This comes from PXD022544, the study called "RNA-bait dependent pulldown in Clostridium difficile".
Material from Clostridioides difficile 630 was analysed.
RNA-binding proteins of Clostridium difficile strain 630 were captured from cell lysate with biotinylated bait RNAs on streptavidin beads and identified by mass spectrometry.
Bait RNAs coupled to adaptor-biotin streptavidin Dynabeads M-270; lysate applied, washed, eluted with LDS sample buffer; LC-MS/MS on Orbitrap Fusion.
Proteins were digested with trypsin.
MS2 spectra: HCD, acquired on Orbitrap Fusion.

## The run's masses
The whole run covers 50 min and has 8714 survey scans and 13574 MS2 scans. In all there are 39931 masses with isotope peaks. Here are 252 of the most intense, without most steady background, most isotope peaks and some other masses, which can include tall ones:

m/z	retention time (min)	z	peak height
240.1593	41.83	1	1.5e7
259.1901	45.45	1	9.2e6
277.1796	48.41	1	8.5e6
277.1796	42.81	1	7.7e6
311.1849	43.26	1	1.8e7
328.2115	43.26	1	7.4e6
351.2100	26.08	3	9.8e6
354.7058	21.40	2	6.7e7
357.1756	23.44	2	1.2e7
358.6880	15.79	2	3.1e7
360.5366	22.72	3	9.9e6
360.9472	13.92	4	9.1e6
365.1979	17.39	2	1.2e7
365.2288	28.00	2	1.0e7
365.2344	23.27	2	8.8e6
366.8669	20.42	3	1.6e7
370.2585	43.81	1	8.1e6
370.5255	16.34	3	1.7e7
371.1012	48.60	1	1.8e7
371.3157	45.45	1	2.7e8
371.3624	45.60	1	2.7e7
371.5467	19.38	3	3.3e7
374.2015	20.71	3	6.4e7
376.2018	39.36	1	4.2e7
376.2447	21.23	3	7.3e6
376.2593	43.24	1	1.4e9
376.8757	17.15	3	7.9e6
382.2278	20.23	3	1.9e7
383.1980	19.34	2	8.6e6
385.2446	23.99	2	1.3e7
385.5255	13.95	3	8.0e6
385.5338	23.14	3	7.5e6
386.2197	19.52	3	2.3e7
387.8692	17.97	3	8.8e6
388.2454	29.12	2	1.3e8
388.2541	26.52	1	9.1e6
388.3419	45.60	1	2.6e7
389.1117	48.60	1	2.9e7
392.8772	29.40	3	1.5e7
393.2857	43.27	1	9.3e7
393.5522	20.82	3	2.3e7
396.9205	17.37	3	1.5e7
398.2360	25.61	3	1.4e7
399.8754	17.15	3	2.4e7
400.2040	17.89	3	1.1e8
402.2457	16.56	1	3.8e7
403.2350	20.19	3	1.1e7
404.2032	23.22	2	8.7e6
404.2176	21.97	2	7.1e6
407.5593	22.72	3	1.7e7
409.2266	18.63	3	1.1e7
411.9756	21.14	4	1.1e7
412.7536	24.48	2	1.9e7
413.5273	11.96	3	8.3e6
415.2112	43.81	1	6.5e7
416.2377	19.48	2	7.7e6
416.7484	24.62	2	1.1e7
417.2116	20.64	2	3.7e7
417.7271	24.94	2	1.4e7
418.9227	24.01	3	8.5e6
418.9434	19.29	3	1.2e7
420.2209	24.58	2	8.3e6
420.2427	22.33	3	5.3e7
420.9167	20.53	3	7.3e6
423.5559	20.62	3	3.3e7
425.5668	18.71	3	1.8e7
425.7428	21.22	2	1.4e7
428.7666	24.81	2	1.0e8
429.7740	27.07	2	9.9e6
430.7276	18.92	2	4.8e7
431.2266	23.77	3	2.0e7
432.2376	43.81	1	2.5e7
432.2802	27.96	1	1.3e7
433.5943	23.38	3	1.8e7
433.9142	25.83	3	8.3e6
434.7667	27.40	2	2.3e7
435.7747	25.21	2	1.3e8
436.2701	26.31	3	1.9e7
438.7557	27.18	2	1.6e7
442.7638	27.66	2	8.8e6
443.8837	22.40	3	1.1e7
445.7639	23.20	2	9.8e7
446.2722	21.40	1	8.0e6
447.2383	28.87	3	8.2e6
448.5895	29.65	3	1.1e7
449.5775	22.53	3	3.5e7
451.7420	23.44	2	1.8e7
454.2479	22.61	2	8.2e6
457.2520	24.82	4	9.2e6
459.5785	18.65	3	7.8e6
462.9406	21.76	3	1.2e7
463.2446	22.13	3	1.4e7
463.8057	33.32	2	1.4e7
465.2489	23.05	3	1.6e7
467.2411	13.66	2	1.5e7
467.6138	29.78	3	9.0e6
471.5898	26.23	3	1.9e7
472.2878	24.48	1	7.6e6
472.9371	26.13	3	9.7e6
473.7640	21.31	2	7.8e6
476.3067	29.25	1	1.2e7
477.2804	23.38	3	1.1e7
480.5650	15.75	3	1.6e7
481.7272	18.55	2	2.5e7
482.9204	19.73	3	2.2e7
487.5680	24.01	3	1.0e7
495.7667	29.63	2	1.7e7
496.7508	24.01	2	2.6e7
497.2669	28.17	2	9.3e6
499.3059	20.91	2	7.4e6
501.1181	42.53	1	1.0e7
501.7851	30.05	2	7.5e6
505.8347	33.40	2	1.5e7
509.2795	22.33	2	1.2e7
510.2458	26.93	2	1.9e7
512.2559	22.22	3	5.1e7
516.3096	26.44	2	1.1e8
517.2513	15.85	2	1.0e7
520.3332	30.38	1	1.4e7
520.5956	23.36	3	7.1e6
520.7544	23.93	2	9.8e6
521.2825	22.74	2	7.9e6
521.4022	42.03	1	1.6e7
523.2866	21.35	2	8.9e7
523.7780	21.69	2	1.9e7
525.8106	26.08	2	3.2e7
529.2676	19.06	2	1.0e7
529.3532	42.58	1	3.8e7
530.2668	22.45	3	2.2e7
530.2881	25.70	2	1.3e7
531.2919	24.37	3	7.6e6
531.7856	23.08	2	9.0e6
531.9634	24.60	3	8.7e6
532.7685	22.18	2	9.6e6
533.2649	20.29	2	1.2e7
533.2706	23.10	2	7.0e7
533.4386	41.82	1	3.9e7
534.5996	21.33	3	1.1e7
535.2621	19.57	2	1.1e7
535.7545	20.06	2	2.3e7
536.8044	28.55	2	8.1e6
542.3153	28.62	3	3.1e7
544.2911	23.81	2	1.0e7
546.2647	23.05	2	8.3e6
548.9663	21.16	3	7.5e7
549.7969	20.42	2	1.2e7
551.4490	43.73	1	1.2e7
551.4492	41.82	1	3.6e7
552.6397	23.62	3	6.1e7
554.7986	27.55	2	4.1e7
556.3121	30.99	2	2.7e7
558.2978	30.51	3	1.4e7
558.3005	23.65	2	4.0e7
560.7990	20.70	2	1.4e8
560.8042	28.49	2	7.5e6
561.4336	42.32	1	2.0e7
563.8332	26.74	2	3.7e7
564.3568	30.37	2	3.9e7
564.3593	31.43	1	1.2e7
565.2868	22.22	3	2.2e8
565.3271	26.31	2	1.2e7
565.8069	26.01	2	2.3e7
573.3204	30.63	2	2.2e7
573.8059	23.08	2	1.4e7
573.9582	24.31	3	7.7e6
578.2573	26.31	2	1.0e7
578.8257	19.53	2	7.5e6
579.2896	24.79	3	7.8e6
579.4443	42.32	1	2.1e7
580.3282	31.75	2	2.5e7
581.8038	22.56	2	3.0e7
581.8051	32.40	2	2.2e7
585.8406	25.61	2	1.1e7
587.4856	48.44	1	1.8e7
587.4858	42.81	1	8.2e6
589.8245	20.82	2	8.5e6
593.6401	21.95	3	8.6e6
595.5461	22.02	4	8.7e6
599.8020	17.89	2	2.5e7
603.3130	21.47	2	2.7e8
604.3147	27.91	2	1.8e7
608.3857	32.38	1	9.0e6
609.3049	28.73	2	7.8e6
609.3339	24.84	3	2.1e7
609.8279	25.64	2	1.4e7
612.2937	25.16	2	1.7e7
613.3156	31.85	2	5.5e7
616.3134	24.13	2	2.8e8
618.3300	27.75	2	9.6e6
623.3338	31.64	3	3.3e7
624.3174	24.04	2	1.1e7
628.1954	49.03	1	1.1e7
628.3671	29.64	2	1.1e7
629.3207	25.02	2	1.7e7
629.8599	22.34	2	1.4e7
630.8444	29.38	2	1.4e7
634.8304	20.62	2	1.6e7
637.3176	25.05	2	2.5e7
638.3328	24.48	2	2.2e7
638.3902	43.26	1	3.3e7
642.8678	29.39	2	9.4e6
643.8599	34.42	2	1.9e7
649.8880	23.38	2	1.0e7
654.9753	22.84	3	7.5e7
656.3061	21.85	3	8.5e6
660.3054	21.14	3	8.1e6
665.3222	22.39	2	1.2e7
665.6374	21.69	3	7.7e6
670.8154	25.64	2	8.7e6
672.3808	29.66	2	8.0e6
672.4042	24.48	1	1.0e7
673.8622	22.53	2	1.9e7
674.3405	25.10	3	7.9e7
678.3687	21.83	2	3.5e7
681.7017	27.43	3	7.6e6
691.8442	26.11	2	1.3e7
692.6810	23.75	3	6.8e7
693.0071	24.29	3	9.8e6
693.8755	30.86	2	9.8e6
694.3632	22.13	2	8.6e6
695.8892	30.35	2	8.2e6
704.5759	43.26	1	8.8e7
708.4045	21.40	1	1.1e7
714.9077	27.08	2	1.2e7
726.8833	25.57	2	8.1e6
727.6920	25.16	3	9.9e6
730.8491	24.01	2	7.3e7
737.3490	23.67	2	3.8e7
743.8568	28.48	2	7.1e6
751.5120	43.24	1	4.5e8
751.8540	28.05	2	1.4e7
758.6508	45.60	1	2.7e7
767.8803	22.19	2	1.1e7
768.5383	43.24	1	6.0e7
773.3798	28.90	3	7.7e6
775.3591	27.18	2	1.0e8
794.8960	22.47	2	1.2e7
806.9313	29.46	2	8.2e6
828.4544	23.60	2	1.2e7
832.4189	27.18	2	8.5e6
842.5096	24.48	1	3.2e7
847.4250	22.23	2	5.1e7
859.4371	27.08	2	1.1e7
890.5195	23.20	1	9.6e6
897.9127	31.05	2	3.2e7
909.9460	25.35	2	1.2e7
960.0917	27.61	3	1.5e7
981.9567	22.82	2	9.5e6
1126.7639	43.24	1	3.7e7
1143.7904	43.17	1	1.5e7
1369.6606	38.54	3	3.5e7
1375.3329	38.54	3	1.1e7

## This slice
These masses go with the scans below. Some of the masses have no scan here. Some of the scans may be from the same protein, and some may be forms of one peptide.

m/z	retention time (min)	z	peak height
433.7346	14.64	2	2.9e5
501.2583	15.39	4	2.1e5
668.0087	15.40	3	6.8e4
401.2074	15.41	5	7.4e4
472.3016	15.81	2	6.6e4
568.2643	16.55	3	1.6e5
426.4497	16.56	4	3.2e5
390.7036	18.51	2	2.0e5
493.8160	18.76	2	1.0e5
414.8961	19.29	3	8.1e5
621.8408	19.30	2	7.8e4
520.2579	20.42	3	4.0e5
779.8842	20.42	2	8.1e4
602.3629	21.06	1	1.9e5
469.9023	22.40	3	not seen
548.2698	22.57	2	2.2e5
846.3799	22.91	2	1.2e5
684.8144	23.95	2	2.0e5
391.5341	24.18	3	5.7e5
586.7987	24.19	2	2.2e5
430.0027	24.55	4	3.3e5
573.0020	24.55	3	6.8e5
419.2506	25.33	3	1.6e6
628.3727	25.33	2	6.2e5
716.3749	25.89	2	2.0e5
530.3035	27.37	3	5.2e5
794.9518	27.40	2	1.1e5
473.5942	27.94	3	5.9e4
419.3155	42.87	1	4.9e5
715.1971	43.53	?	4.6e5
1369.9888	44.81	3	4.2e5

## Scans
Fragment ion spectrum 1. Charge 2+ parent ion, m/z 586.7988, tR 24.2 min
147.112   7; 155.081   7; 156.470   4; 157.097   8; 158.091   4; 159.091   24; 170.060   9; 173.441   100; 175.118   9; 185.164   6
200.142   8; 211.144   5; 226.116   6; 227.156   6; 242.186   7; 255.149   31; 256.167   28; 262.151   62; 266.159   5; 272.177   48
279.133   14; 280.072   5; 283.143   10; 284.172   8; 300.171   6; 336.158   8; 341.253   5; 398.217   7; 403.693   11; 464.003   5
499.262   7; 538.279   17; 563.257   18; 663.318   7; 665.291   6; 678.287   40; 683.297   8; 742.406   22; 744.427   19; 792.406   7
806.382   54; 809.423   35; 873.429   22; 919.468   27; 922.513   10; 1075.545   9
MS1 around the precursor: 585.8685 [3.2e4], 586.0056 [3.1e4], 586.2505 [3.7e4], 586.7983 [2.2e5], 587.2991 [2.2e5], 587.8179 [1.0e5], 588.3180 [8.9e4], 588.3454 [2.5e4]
Ranking: {"WLGGM[Oxidation]LTNHK": "99%"}
Ions assigned:
147.112,y1
159.091,imm(W)
272.177,a2
284.172,y2
300.171,b2
398.217,y3
499.262,y4
809.423,y8-64
873.429,y8
922.513,y9-64

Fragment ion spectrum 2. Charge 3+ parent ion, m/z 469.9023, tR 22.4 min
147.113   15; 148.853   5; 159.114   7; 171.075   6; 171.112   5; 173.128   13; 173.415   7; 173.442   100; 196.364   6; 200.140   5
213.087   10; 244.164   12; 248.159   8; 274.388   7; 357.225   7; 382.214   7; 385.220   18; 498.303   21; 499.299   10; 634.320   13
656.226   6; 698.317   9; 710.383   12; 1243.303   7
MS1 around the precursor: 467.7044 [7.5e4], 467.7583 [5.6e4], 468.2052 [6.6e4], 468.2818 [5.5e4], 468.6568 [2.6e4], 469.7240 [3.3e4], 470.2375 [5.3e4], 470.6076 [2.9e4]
Ranking: {"REVLPDPM[Oxidation]YGSK": "90%"}
Ions assigned:
147.113,y1
357.225,a3
385.220,b3
498.303,b4
634.320,y6-64
698.317,y6
710.383,b6

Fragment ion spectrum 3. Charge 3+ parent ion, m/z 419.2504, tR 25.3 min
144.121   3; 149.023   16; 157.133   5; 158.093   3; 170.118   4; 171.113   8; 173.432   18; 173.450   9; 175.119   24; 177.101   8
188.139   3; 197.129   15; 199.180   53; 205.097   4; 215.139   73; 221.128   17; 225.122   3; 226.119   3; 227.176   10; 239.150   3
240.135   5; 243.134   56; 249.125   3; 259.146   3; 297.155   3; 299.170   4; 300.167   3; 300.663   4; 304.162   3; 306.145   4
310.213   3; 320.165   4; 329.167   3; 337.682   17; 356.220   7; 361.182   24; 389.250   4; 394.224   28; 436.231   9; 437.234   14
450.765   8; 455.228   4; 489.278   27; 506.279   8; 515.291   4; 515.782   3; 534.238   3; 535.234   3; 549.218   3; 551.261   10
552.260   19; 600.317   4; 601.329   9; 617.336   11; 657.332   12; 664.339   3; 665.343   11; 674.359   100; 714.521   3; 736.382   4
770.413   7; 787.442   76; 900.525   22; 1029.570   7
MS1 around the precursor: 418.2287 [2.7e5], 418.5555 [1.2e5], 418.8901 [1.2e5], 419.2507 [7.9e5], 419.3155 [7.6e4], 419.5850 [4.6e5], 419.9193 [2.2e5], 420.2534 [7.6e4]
Ranking: {"IIEILGQKGER": "99%"}
Ions assigned:
158.093,y1-17
171.113,int. LG
175.119,y1
199.180,a2
215.139,int. IE-28
225.122,int. IE-18
227.176,b2
243.134,int. IE
299.170,int. LGQ
300.167,y5-18^2
304.162,y2
329.167,y6-17^2
337.682,y6^2
356.220,b3
361.182,y3
394.224,y7^2
450.765,y8^2
489.278,y4
506.279,y9-18^2
515.291,y9^2
617.336,y5
657.332,y6-17
674.359,y6
770.413,y7-17
787.442,y7
900.525,y8
1029.570,y9

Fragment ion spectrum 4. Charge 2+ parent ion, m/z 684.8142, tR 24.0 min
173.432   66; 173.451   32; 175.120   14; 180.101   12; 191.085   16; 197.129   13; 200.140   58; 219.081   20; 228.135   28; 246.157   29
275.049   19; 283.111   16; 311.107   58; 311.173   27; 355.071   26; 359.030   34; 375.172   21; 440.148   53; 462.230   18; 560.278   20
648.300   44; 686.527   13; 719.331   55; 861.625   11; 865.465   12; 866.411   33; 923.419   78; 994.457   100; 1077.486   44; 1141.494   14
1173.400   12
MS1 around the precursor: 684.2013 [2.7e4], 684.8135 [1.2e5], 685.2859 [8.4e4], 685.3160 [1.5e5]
Ranking: {"NLM[Oxidation]AGFAGESEAR": "99%"}
Ions assigned:
175.120,y1
191.085,int. M[Oxidation]A-28
200.140,a2
219.081,int. M[Oxidation]A
228.135,b2
246.157,y2
311.173,b3-64
375.172,b3
462.230,y4
648.300,y6
719.331,y7
866.411,y8
923.419,y9
994.457,y10
1141.494,y11

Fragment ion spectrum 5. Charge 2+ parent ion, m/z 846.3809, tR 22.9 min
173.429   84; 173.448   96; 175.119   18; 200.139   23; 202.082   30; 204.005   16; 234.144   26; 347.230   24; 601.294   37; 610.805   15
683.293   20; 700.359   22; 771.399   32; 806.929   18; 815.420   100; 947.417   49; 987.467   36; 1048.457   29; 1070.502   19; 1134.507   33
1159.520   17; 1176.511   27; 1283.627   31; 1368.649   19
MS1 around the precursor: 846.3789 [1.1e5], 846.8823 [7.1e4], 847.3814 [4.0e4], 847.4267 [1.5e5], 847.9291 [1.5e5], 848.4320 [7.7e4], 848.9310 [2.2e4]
Ranking: {"SNSNLQTYTYSEER": "90%"}
Ions assigned:
175.119,y1
202.082,b2
683.293,y5
947.417,y7
1048.457,y8
1176.511,y9

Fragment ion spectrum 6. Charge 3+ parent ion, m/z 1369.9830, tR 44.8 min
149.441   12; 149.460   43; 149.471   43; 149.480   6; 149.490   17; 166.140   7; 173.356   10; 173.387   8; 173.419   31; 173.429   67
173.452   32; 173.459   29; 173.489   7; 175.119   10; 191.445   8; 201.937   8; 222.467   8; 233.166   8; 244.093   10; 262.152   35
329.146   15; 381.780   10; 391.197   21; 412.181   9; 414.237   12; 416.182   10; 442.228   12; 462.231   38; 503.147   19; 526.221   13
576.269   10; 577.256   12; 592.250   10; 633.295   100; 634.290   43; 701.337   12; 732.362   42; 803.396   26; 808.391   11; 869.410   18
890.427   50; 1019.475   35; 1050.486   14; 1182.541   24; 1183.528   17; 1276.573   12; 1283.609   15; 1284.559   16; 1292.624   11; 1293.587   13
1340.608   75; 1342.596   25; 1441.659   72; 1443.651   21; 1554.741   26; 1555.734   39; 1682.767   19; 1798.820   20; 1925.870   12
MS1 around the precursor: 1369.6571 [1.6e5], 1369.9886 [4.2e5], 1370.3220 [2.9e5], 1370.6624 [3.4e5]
Ranking: not identified

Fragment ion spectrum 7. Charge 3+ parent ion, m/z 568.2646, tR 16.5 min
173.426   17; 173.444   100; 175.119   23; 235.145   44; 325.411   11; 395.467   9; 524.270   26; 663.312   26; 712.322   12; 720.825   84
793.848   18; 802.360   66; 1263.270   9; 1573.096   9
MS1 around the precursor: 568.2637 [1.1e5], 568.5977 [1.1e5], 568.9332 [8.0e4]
Ranking: {"VYDYDRTDNSGNKR": "90%"}
Ions assigned:
175.119,y1
235.145,a2
524.270,y9^2
663.312,y11^2
720.825,y12^2
793.848,y13-17^2
802.360,y13^2

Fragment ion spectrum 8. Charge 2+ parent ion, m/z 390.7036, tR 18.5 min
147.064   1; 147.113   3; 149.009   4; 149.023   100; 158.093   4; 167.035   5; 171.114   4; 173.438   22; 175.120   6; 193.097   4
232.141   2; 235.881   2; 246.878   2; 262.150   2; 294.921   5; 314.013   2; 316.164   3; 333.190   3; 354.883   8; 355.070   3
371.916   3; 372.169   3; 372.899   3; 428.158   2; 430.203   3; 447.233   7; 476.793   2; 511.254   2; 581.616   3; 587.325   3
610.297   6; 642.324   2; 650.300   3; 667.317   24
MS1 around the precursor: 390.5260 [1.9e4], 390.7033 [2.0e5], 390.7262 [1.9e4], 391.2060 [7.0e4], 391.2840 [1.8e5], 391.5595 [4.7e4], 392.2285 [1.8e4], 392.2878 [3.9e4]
Ranking: {"IGYNTGR": "99%"}
Ions assigned:
158.093,y1-17
171.114,b2
175.120,y1
232.141,y2
316.164,b3-18
333.190,y3
447.233,y4
610.297,y5
667.317,y6

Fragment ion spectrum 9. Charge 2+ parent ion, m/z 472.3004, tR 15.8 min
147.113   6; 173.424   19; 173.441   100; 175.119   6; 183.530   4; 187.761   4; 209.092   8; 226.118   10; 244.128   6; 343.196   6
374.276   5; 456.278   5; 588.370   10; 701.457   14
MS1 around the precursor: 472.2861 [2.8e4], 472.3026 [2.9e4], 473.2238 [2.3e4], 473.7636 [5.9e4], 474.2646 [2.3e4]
Ranking: {"NKLVDKVK": "90%"}
Ions assigned:
147.113,y1
226.118,b2-17
343.196,int. VDK
374.276,y3
456.278,int. KLVD
588.370,y5
701.457,y6

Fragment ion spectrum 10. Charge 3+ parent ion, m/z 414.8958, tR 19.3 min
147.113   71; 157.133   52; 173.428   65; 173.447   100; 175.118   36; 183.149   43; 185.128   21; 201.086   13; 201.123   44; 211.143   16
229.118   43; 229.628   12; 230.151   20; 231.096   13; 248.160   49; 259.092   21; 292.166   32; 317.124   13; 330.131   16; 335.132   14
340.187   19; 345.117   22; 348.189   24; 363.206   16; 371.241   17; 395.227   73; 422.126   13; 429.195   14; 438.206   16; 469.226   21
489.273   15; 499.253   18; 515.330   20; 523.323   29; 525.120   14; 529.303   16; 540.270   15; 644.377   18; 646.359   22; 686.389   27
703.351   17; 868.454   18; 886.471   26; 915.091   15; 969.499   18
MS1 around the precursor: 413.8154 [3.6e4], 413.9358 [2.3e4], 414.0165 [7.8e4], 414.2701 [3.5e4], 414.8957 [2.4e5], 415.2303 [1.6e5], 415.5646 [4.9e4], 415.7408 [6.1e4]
Ranking: {"KVEEAYKFTK": "95%"}
Ions assigned:
147.113,y1
211.143,b2-17
230.151,y2-18
248.160,y2
330.131,int. EEA
340.187,b3-17
395.227,y3
429.195,int. VEEA
469.226,b4-17
499.253,y8-18^2
523.323,y4
540.270,b5-17
686.389,y5
868.454,y7-18
886.471,y7

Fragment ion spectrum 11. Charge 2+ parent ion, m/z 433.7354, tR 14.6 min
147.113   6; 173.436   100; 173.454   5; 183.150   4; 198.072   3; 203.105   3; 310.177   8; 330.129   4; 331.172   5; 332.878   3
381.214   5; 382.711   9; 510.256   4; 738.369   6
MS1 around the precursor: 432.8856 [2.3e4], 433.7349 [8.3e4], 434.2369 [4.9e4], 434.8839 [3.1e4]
Compared with scan 10, the neutral mass is about 376.21 Da lighter. Recurring here: that scan's y1. Moved by the same mass: that scan's y5 to 310.177 (y2 here), y7 to 510.256 (y4 here).
Ranking: {"KVEEAYK": "99%"}
Ions assigned:
147.113,y1
310.177,y2
381.214,y3
510.256,y4
738.369,y6

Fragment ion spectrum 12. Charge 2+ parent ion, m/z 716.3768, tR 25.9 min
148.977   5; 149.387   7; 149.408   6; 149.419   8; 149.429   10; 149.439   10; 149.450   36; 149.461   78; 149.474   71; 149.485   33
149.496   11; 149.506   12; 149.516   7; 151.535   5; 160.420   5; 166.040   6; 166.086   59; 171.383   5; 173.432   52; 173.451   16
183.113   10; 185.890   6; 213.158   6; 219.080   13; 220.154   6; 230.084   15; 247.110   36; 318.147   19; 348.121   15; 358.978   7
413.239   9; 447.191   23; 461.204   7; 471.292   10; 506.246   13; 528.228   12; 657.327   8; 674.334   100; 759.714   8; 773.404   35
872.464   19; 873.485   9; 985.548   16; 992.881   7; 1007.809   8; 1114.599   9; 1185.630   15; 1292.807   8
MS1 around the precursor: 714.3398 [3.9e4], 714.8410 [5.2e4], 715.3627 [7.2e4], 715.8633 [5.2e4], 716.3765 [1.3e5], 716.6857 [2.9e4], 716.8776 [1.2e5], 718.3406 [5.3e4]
Ranking: {"VM[Oxidation]AEIVVPATEEK": "99%"}
Ions assigned:
183.113,b2-64
247.110,b2
318.147,b3
348.121,int. M[Oxidation]AE
413.239,int. AEIV
447.191,b4
461.204,int. M[Oxidation]AEI
506.246,y4
528.228,int. PATEE
674.334,y6
773.404,y7
872.464,y8
985.548,y9
1114.599,y10
1185.630,y11

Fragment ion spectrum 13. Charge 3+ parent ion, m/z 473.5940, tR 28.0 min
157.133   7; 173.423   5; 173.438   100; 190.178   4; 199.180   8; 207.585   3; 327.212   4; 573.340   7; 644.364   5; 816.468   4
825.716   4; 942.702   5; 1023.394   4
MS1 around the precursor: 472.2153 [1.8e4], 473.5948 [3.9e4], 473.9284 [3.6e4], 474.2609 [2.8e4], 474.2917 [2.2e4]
Ranking: {"LITGAM[Oxidation]ATAVIEGR": "60%"}
Ions assigned:
199.180,a2
573.340,y5
644.364,y6
816.468,y8

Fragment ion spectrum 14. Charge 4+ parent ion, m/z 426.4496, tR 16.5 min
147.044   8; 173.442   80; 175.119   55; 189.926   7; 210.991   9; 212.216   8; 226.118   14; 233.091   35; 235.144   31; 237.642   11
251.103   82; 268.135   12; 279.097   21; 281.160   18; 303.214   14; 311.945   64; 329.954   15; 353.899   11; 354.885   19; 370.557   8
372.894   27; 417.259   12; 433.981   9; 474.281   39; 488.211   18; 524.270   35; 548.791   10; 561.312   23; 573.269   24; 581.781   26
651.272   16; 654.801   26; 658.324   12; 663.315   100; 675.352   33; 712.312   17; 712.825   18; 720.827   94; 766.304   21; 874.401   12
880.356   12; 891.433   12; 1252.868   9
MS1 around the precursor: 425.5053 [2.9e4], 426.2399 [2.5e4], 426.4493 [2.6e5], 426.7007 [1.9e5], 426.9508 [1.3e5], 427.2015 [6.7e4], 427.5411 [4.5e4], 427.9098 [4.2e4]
Same neutral mass as scan 7, in a different charge state and at about the same time. Recurring here: scan 7's y1, y9^2, y11^2 and y12^2.
Ranking: {"VYDYDRTDNSGNKR": "99%"}
Ions assigned:
175.119,y1
235.144,a2
237.642,y4^2
251.103,int. YD-28
279.097,int. YD
281.160,y5^2
303.214,y2
417.259,y3
474.281,y4
488.211,int. DRTD
524.270,y9^2
561.312,y5
573.269,y10-17^2
581.781,y10^2
654.801,y11-17^2
658.324,y6-17
663.315,y11^2
675.352,y6
712.312,y12-17^2
720.827,y12^2
874.401,y8-17
891.433,y8

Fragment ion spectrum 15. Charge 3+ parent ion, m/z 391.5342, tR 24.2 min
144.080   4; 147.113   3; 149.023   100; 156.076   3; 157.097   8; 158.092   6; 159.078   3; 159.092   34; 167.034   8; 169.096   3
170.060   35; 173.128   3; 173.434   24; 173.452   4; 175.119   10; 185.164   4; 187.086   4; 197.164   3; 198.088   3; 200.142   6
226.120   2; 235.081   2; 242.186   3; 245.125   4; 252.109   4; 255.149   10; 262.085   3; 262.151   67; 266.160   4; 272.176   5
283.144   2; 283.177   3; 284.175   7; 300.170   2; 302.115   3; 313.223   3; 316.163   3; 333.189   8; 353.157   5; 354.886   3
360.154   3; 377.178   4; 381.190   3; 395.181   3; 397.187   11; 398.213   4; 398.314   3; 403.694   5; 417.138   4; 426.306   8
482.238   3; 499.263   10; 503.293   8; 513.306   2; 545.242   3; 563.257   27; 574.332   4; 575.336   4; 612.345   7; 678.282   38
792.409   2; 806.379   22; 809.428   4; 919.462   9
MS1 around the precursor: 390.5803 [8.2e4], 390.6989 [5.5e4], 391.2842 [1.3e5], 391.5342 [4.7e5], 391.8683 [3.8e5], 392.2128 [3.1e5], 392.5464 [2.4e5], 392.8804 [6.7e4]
The same neutral mass as scan 1, in a different charge state and at about the same time. The peaks in common include scan 1's b2, y1, y2, y3 and y4.
Ranking: {"WLGGM[Oxidation]LTNHK": "90%"}
Ions assigned:
147.113,y1
159.092,imm(W)
266.160,y2-18
272.176,a2
284.175,y2
300.170,b2
381.190,y3-17
398.213,y3
482.238,y4-17
499.263,y4
612.345,y5
809.428,y8-64
Likely interfering peptide: VGVIKDWDSR [z=3] - b2 157.097, y1 175.119, y2 262.151, y3 377.178, y4 563.257, y5 678.282, y6 806.379, y7 919.462

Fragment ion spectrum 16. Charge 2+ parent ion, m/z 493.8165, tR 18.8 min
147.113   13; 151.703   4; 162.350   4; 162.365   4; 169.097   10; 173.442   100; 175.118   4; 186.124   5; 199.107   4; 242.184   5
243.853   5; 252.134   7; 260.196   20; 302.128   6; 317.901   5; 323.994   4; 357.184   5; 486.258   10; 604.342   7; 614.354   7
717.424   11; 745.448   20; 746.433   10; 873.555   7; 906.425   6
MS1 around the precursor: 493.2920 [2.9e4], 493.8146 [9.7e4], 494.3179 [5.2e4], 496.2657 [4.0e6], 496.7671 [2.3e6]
Ranking: {"IKLKEDIK": "70%"}
Ions assigned:
147.113,y1
242.184,b2
260.196,y2
486.258,y4-18
614.354,y5-18
745.448,y6
873.555,y7

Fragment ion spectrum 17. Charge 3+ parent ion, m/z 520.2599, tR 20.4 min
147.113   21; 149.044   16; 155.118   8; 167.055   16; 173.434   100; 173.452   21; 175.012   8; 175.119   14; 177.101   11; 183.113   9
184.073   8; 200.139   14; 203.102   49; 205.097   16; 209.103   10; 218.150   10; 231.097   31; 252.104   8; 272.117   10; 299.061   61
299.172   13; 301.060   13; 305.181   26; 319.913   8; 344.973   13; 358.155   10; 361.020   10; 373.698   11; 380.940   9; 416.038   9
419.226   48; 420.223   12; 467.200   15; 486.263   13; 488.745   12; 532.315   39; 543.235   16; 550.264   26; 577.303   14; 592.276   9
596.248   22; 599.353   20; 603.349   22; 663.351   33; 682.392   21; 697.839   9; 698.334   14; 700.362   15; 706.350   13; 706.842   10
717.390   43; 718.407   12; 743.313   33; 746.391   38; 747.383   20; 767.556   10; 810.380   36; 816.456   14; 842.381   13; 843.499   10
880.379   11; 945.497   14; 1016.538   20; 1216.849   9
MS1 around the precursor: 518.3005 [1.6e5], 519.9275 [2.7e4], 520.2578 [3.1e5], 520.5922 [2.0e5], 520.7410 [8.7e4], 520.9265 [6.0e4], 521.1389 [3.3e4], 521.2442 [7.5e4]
Ranking: {"FGSNHAEVNAINSAK": "99%"}
Ions assigned:
147.113,y1
177.101,a2
200.139,y2-18
205.097,b2
218.150,y2
272.117,b5^2
299.172,int. NAI
305.181,y3
419.226,y4
532.315,y5
543.235,b5
577.303,y11^2
603.349,y6
697.839,b14-18^2
698.334,b14-18^2 iso1
700.362,y7-17
706.350,y14^2
706.842,b14^2
717.390,y7
743.313,b7
816.456,y8
842.381,b8
945.497,y9
1016.538,y10

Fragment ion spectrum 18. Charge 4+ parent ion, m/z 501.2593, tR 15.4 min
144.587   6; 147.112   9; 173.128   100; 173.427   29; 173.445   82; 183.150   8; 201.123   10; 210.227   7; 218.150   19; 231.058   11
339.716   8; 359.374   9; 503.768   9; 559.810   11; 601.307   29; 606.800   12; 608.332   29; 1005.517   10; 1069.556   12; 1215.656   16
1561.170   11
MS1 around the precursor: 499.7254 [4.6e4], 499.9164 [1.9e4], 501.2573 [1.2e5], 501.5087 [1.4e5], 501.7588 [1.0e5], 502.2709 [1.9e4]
Ranking: {"TVDDNNKPLSDKEKAEAK": "90%"}
Ions assigned:
147.112,y1
173.128,a2
201.123,b2
218.150,y2
559.810,y10^2
601.307,y16^3
608.332,y11^2
1005.517,y9
1215.656,y11

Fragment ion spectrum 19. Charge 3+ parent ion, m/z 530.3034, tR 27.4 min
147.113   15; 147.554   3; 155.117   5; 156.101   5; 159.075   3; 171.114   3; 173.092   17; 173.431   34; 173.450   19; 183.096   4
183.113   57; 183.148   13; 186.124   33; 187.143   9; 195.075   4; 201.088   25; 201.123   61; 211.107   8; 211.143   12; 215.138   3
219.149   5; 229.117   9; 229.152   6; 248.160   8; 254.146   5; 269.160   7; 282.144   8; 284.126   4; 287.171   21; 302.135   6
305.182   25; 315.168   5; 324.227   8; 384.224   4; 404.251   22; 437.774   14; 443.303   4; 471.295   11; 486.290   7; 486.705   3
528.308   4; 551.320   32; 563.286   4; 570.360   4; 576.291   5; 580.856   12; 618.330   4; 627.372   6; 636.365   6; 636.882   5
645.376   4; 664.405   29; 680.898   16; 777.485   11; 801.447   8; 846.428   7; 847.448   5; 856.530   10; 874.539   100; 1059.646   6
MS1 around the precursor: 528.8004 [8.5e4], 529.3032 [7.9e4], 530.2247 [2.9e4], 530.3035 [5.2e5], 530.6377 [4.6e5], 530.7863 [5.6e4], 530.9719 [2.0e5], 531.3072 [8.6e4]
Ranking: {"EVAETGKPILFVGTK": "99%"}
Ions assigned:
147.113,y1
159.075,int. TG
171.114,int. VA
173.092,int. AE-28
183.148,int. PI-28
186.124,int. GK
201.088,int. AE
201.123,a2
211.107,b2-18
211.143,int. PI
229.117,b2
248.160,y2
282.144,b3-18
284.126,int. AET-18
287.171,y3-18
302.135,int. AET
305.182,y3
324.227,int. PIL
384.224,int. TGKP
404.251,y4
437.774,y8^2
471.295,int. PILF
551.320,y5
580.856,y11^2
636.365,y12-18^2
645.376,y12^2
664.405,y6
680.898,y13^2
777.485,y7
856.530,y8-18
874.539,y8
1059.646,y10

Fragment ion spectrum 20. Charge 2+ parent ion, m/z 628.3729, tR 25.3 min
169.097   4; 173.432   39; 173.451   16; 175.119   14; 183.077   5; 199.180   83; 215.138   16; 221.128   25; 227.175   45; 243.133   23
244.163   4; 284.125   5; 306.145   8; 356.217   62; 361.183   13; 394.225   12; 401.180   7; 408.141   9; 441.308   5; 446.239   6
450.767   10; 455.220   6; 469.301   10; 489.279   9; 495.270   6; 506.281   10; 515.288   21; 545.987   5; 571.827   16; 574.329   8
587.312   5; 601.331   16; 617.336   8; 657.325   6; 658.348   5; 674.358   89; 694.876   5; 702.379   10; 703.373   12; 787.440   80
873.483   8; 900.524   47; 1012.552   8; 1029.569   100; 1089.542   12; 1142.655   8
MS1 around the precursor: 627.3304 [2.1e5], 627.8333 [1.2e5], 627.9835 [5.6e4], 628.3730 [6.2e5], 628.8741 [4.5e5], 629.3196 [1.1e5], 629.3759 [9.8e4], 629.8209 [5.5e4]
The same neutral mass as scan 3, at another charge and at about the same time. The peaks in common include that scan's y5, y6, y7, y7^2, y8, y8^2, y9 and y9^2.
Ranking: {"IIEILGQKGER": "99%"}
Ions assigned:
175.119,y1
199.180,a2
215.138,int. IE-28
227.175,b2
243.133,int. IE
356.217,b3
361.183,y3
394.225,y7^2
441.308,a4
450.767,y8^2
469.301,b4
489.279,y4
506.281,y9-18^2
515.288,y9^2
571.827,y10^2
617.336,y5
657.325,y6-17
674.358,y6
787.440,y7
900.524,y8
1012.552,y9-17
1029.569,y9
1142.655,y10

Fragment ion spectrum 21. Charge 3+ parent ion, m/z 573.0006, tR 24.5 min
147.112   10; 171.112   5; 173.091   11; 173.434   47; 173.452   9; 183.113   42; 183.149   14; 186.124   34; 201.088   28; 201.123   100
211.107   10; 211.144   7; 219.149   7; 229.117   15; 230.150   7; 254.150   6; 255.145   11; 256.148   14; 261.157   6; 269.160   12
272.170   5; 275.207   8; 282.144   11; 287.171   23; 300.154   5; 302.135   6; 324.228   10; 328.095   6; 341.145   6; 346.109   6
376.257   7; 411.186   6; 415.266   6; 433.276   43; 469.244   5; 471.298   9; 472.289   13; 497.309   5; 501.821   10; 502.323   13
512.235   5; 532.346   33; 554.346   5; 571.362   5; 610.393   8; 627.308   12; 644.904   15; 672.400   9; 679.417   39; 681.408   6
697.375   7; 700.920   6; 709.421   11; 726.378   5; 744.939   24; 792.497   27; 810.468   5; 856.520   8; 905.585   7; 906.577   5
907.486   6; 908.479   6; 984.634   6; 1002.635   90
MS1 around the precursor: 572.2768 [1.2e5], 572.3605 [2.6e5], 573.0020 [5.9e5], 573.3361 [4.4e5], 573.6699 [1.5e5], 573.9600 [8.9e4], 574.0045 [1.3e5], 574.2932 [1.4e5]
Compared with scan 19, this peptide measures about 128.09 Da heavier. Recurring here: that scan's b2 and y1. Shifted by that mass: that scan's y2 to 376.257 (y3 here), y3 to 433.276 (y4 here), y4 to 532.346 (y5 here), y5 to 679.417 (y6 here), y6 to 792.497 (y7 here).
Ranking: {"EVAETGKPILFVGTKK": "99%"}
Ions assigned:
147.112,y1
171.112,int. VA
173.091,int. AE-28
183.149,int. PI-28
186.124,int. GK
201.088,int. AE
201.123,a2
211.107,b2-18
211.144,int. PI
229.117,b2
230.150,int. TK
269.160,int. TGK-18
275.207,y2
282.144,b3-18
287.171,int. TGK
300.154,b3
302.135,int. AET
324.228,int. PIL
376.257,y3
411.186,b4-18
415.266,y4-18
433.276,y4
471.298,int. PILF
501.821,y9^2
512.235,b5-18
532.346,y5
644.904,y12^2
679.417,y6
700.920,y13-17^2
709.421,y13^2
744.939,y14^2
792.497,y7
905.585,y8
907.486,b9-18
908.479,b9-17
984.634,y9-18
1002.635,y9

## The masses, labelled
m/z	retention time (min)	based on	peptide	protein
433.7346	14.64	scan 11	KVEEAYK	rpsB
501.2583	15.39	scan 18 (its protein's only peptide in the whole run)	TVDDNNKPLSDKEKAEAK	prsA1 (rests on one peptide)
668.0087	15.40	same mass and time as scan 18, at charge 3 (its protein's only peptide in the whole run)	TVDDNNKPLSDKEKAEAK	prsA1 (rests on one peptide)
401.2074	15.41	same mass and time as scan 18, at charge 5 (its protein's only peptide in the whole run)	TVDDNNKPLSDKEKAEAK	prsA1 (rests on one peptide)
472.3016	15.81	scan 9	NKLVDKVK	ribD
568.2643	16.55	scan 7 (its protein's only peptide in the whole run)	VYDYDRTDNSGNKR	pmi (rests on one peptide)
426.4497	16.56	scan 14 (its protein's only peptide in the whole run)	VYDYDRTDNSGNKR	pmi (rests on one peptide)
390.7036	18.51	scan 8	IGYNTGR	appA
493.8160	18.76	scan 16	IKLKEDIK (uncertain)	-
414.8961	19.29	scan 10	KVEEAYKFTK	rpsB
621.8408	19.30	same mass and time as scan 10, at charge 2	KVEEAYKFTK	rpsB
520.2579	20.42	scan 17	FGSNHAEVNAINSAK	ribD
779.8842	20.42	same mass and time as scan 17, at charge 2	FGSNHAEVNAINSAK	ribD
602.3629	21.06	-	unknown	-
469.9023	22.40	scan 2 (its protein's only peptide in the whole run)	REVLPDPM[Oxidation]YGSK	rpsG (rests on one peptide)
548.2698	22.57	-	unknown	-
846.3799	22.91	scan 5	SNSNLQTYTYSEER	appA
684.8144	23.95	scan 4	NLM[Oxidation]AGFAGESEAR	rbr
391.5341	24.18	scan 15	WLGGM[Oxidation]LTNHK	rpsB
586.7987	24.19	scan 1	WLGGM[Oxidation]LTNHK	rpsB
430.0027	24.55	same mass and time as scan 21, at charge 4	EVAETGKPILFVGTKK	rpsB
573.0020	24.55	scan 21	EVAETGKPILFVGTKK	rpsB
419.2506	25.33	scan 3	IIEILGQKGER	rnr
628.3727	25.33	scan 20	IIEILGQKGER	rnr
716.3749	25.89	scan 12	VM[Oxidation]AEIVVPATEEK	rnr
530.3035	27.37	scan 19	EVAETGKPILFVGTK	rpsB
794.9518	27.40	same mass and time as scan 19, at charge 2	EVAETGKPILFVGTK	rpsB
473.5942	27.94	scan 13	LITGAM[Oxidation]ATAVIEGR (uncertain)	rpsB, if the peptide is right
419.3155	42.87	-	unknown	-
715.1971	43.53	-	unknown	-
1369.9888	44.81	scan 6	unknown	-

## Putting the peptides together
- Scans 1, 10, 11, 15, 19 and 21: 5 peptides of Small ribosomal subunit protein uS2 (rpsB, Q185S8). These scans cover residues 49-74 and 96-105 of its 237 residues. Scan 13 may belong here too.
- Scans 3, 12 and 20: 2 peptides of Ribonuclease R (rnr, Q185A2). These scans cover residues 110-122 and 197-207 of its 711 residues.
- Scans 5 and 8: 2 peptides of ABC-type transport system, oligopeptide-family solute-binding protein (appA, Q183A6). These scans cover residues 264-277 and 363-369 of its 519 residues.
- Scans 9 and 17: 2 peptides of Riboflavin biosynthesis protein RibD (ribD, Q186Q7). These scans cover residues 53-67 and 312-319 of its 370 residues.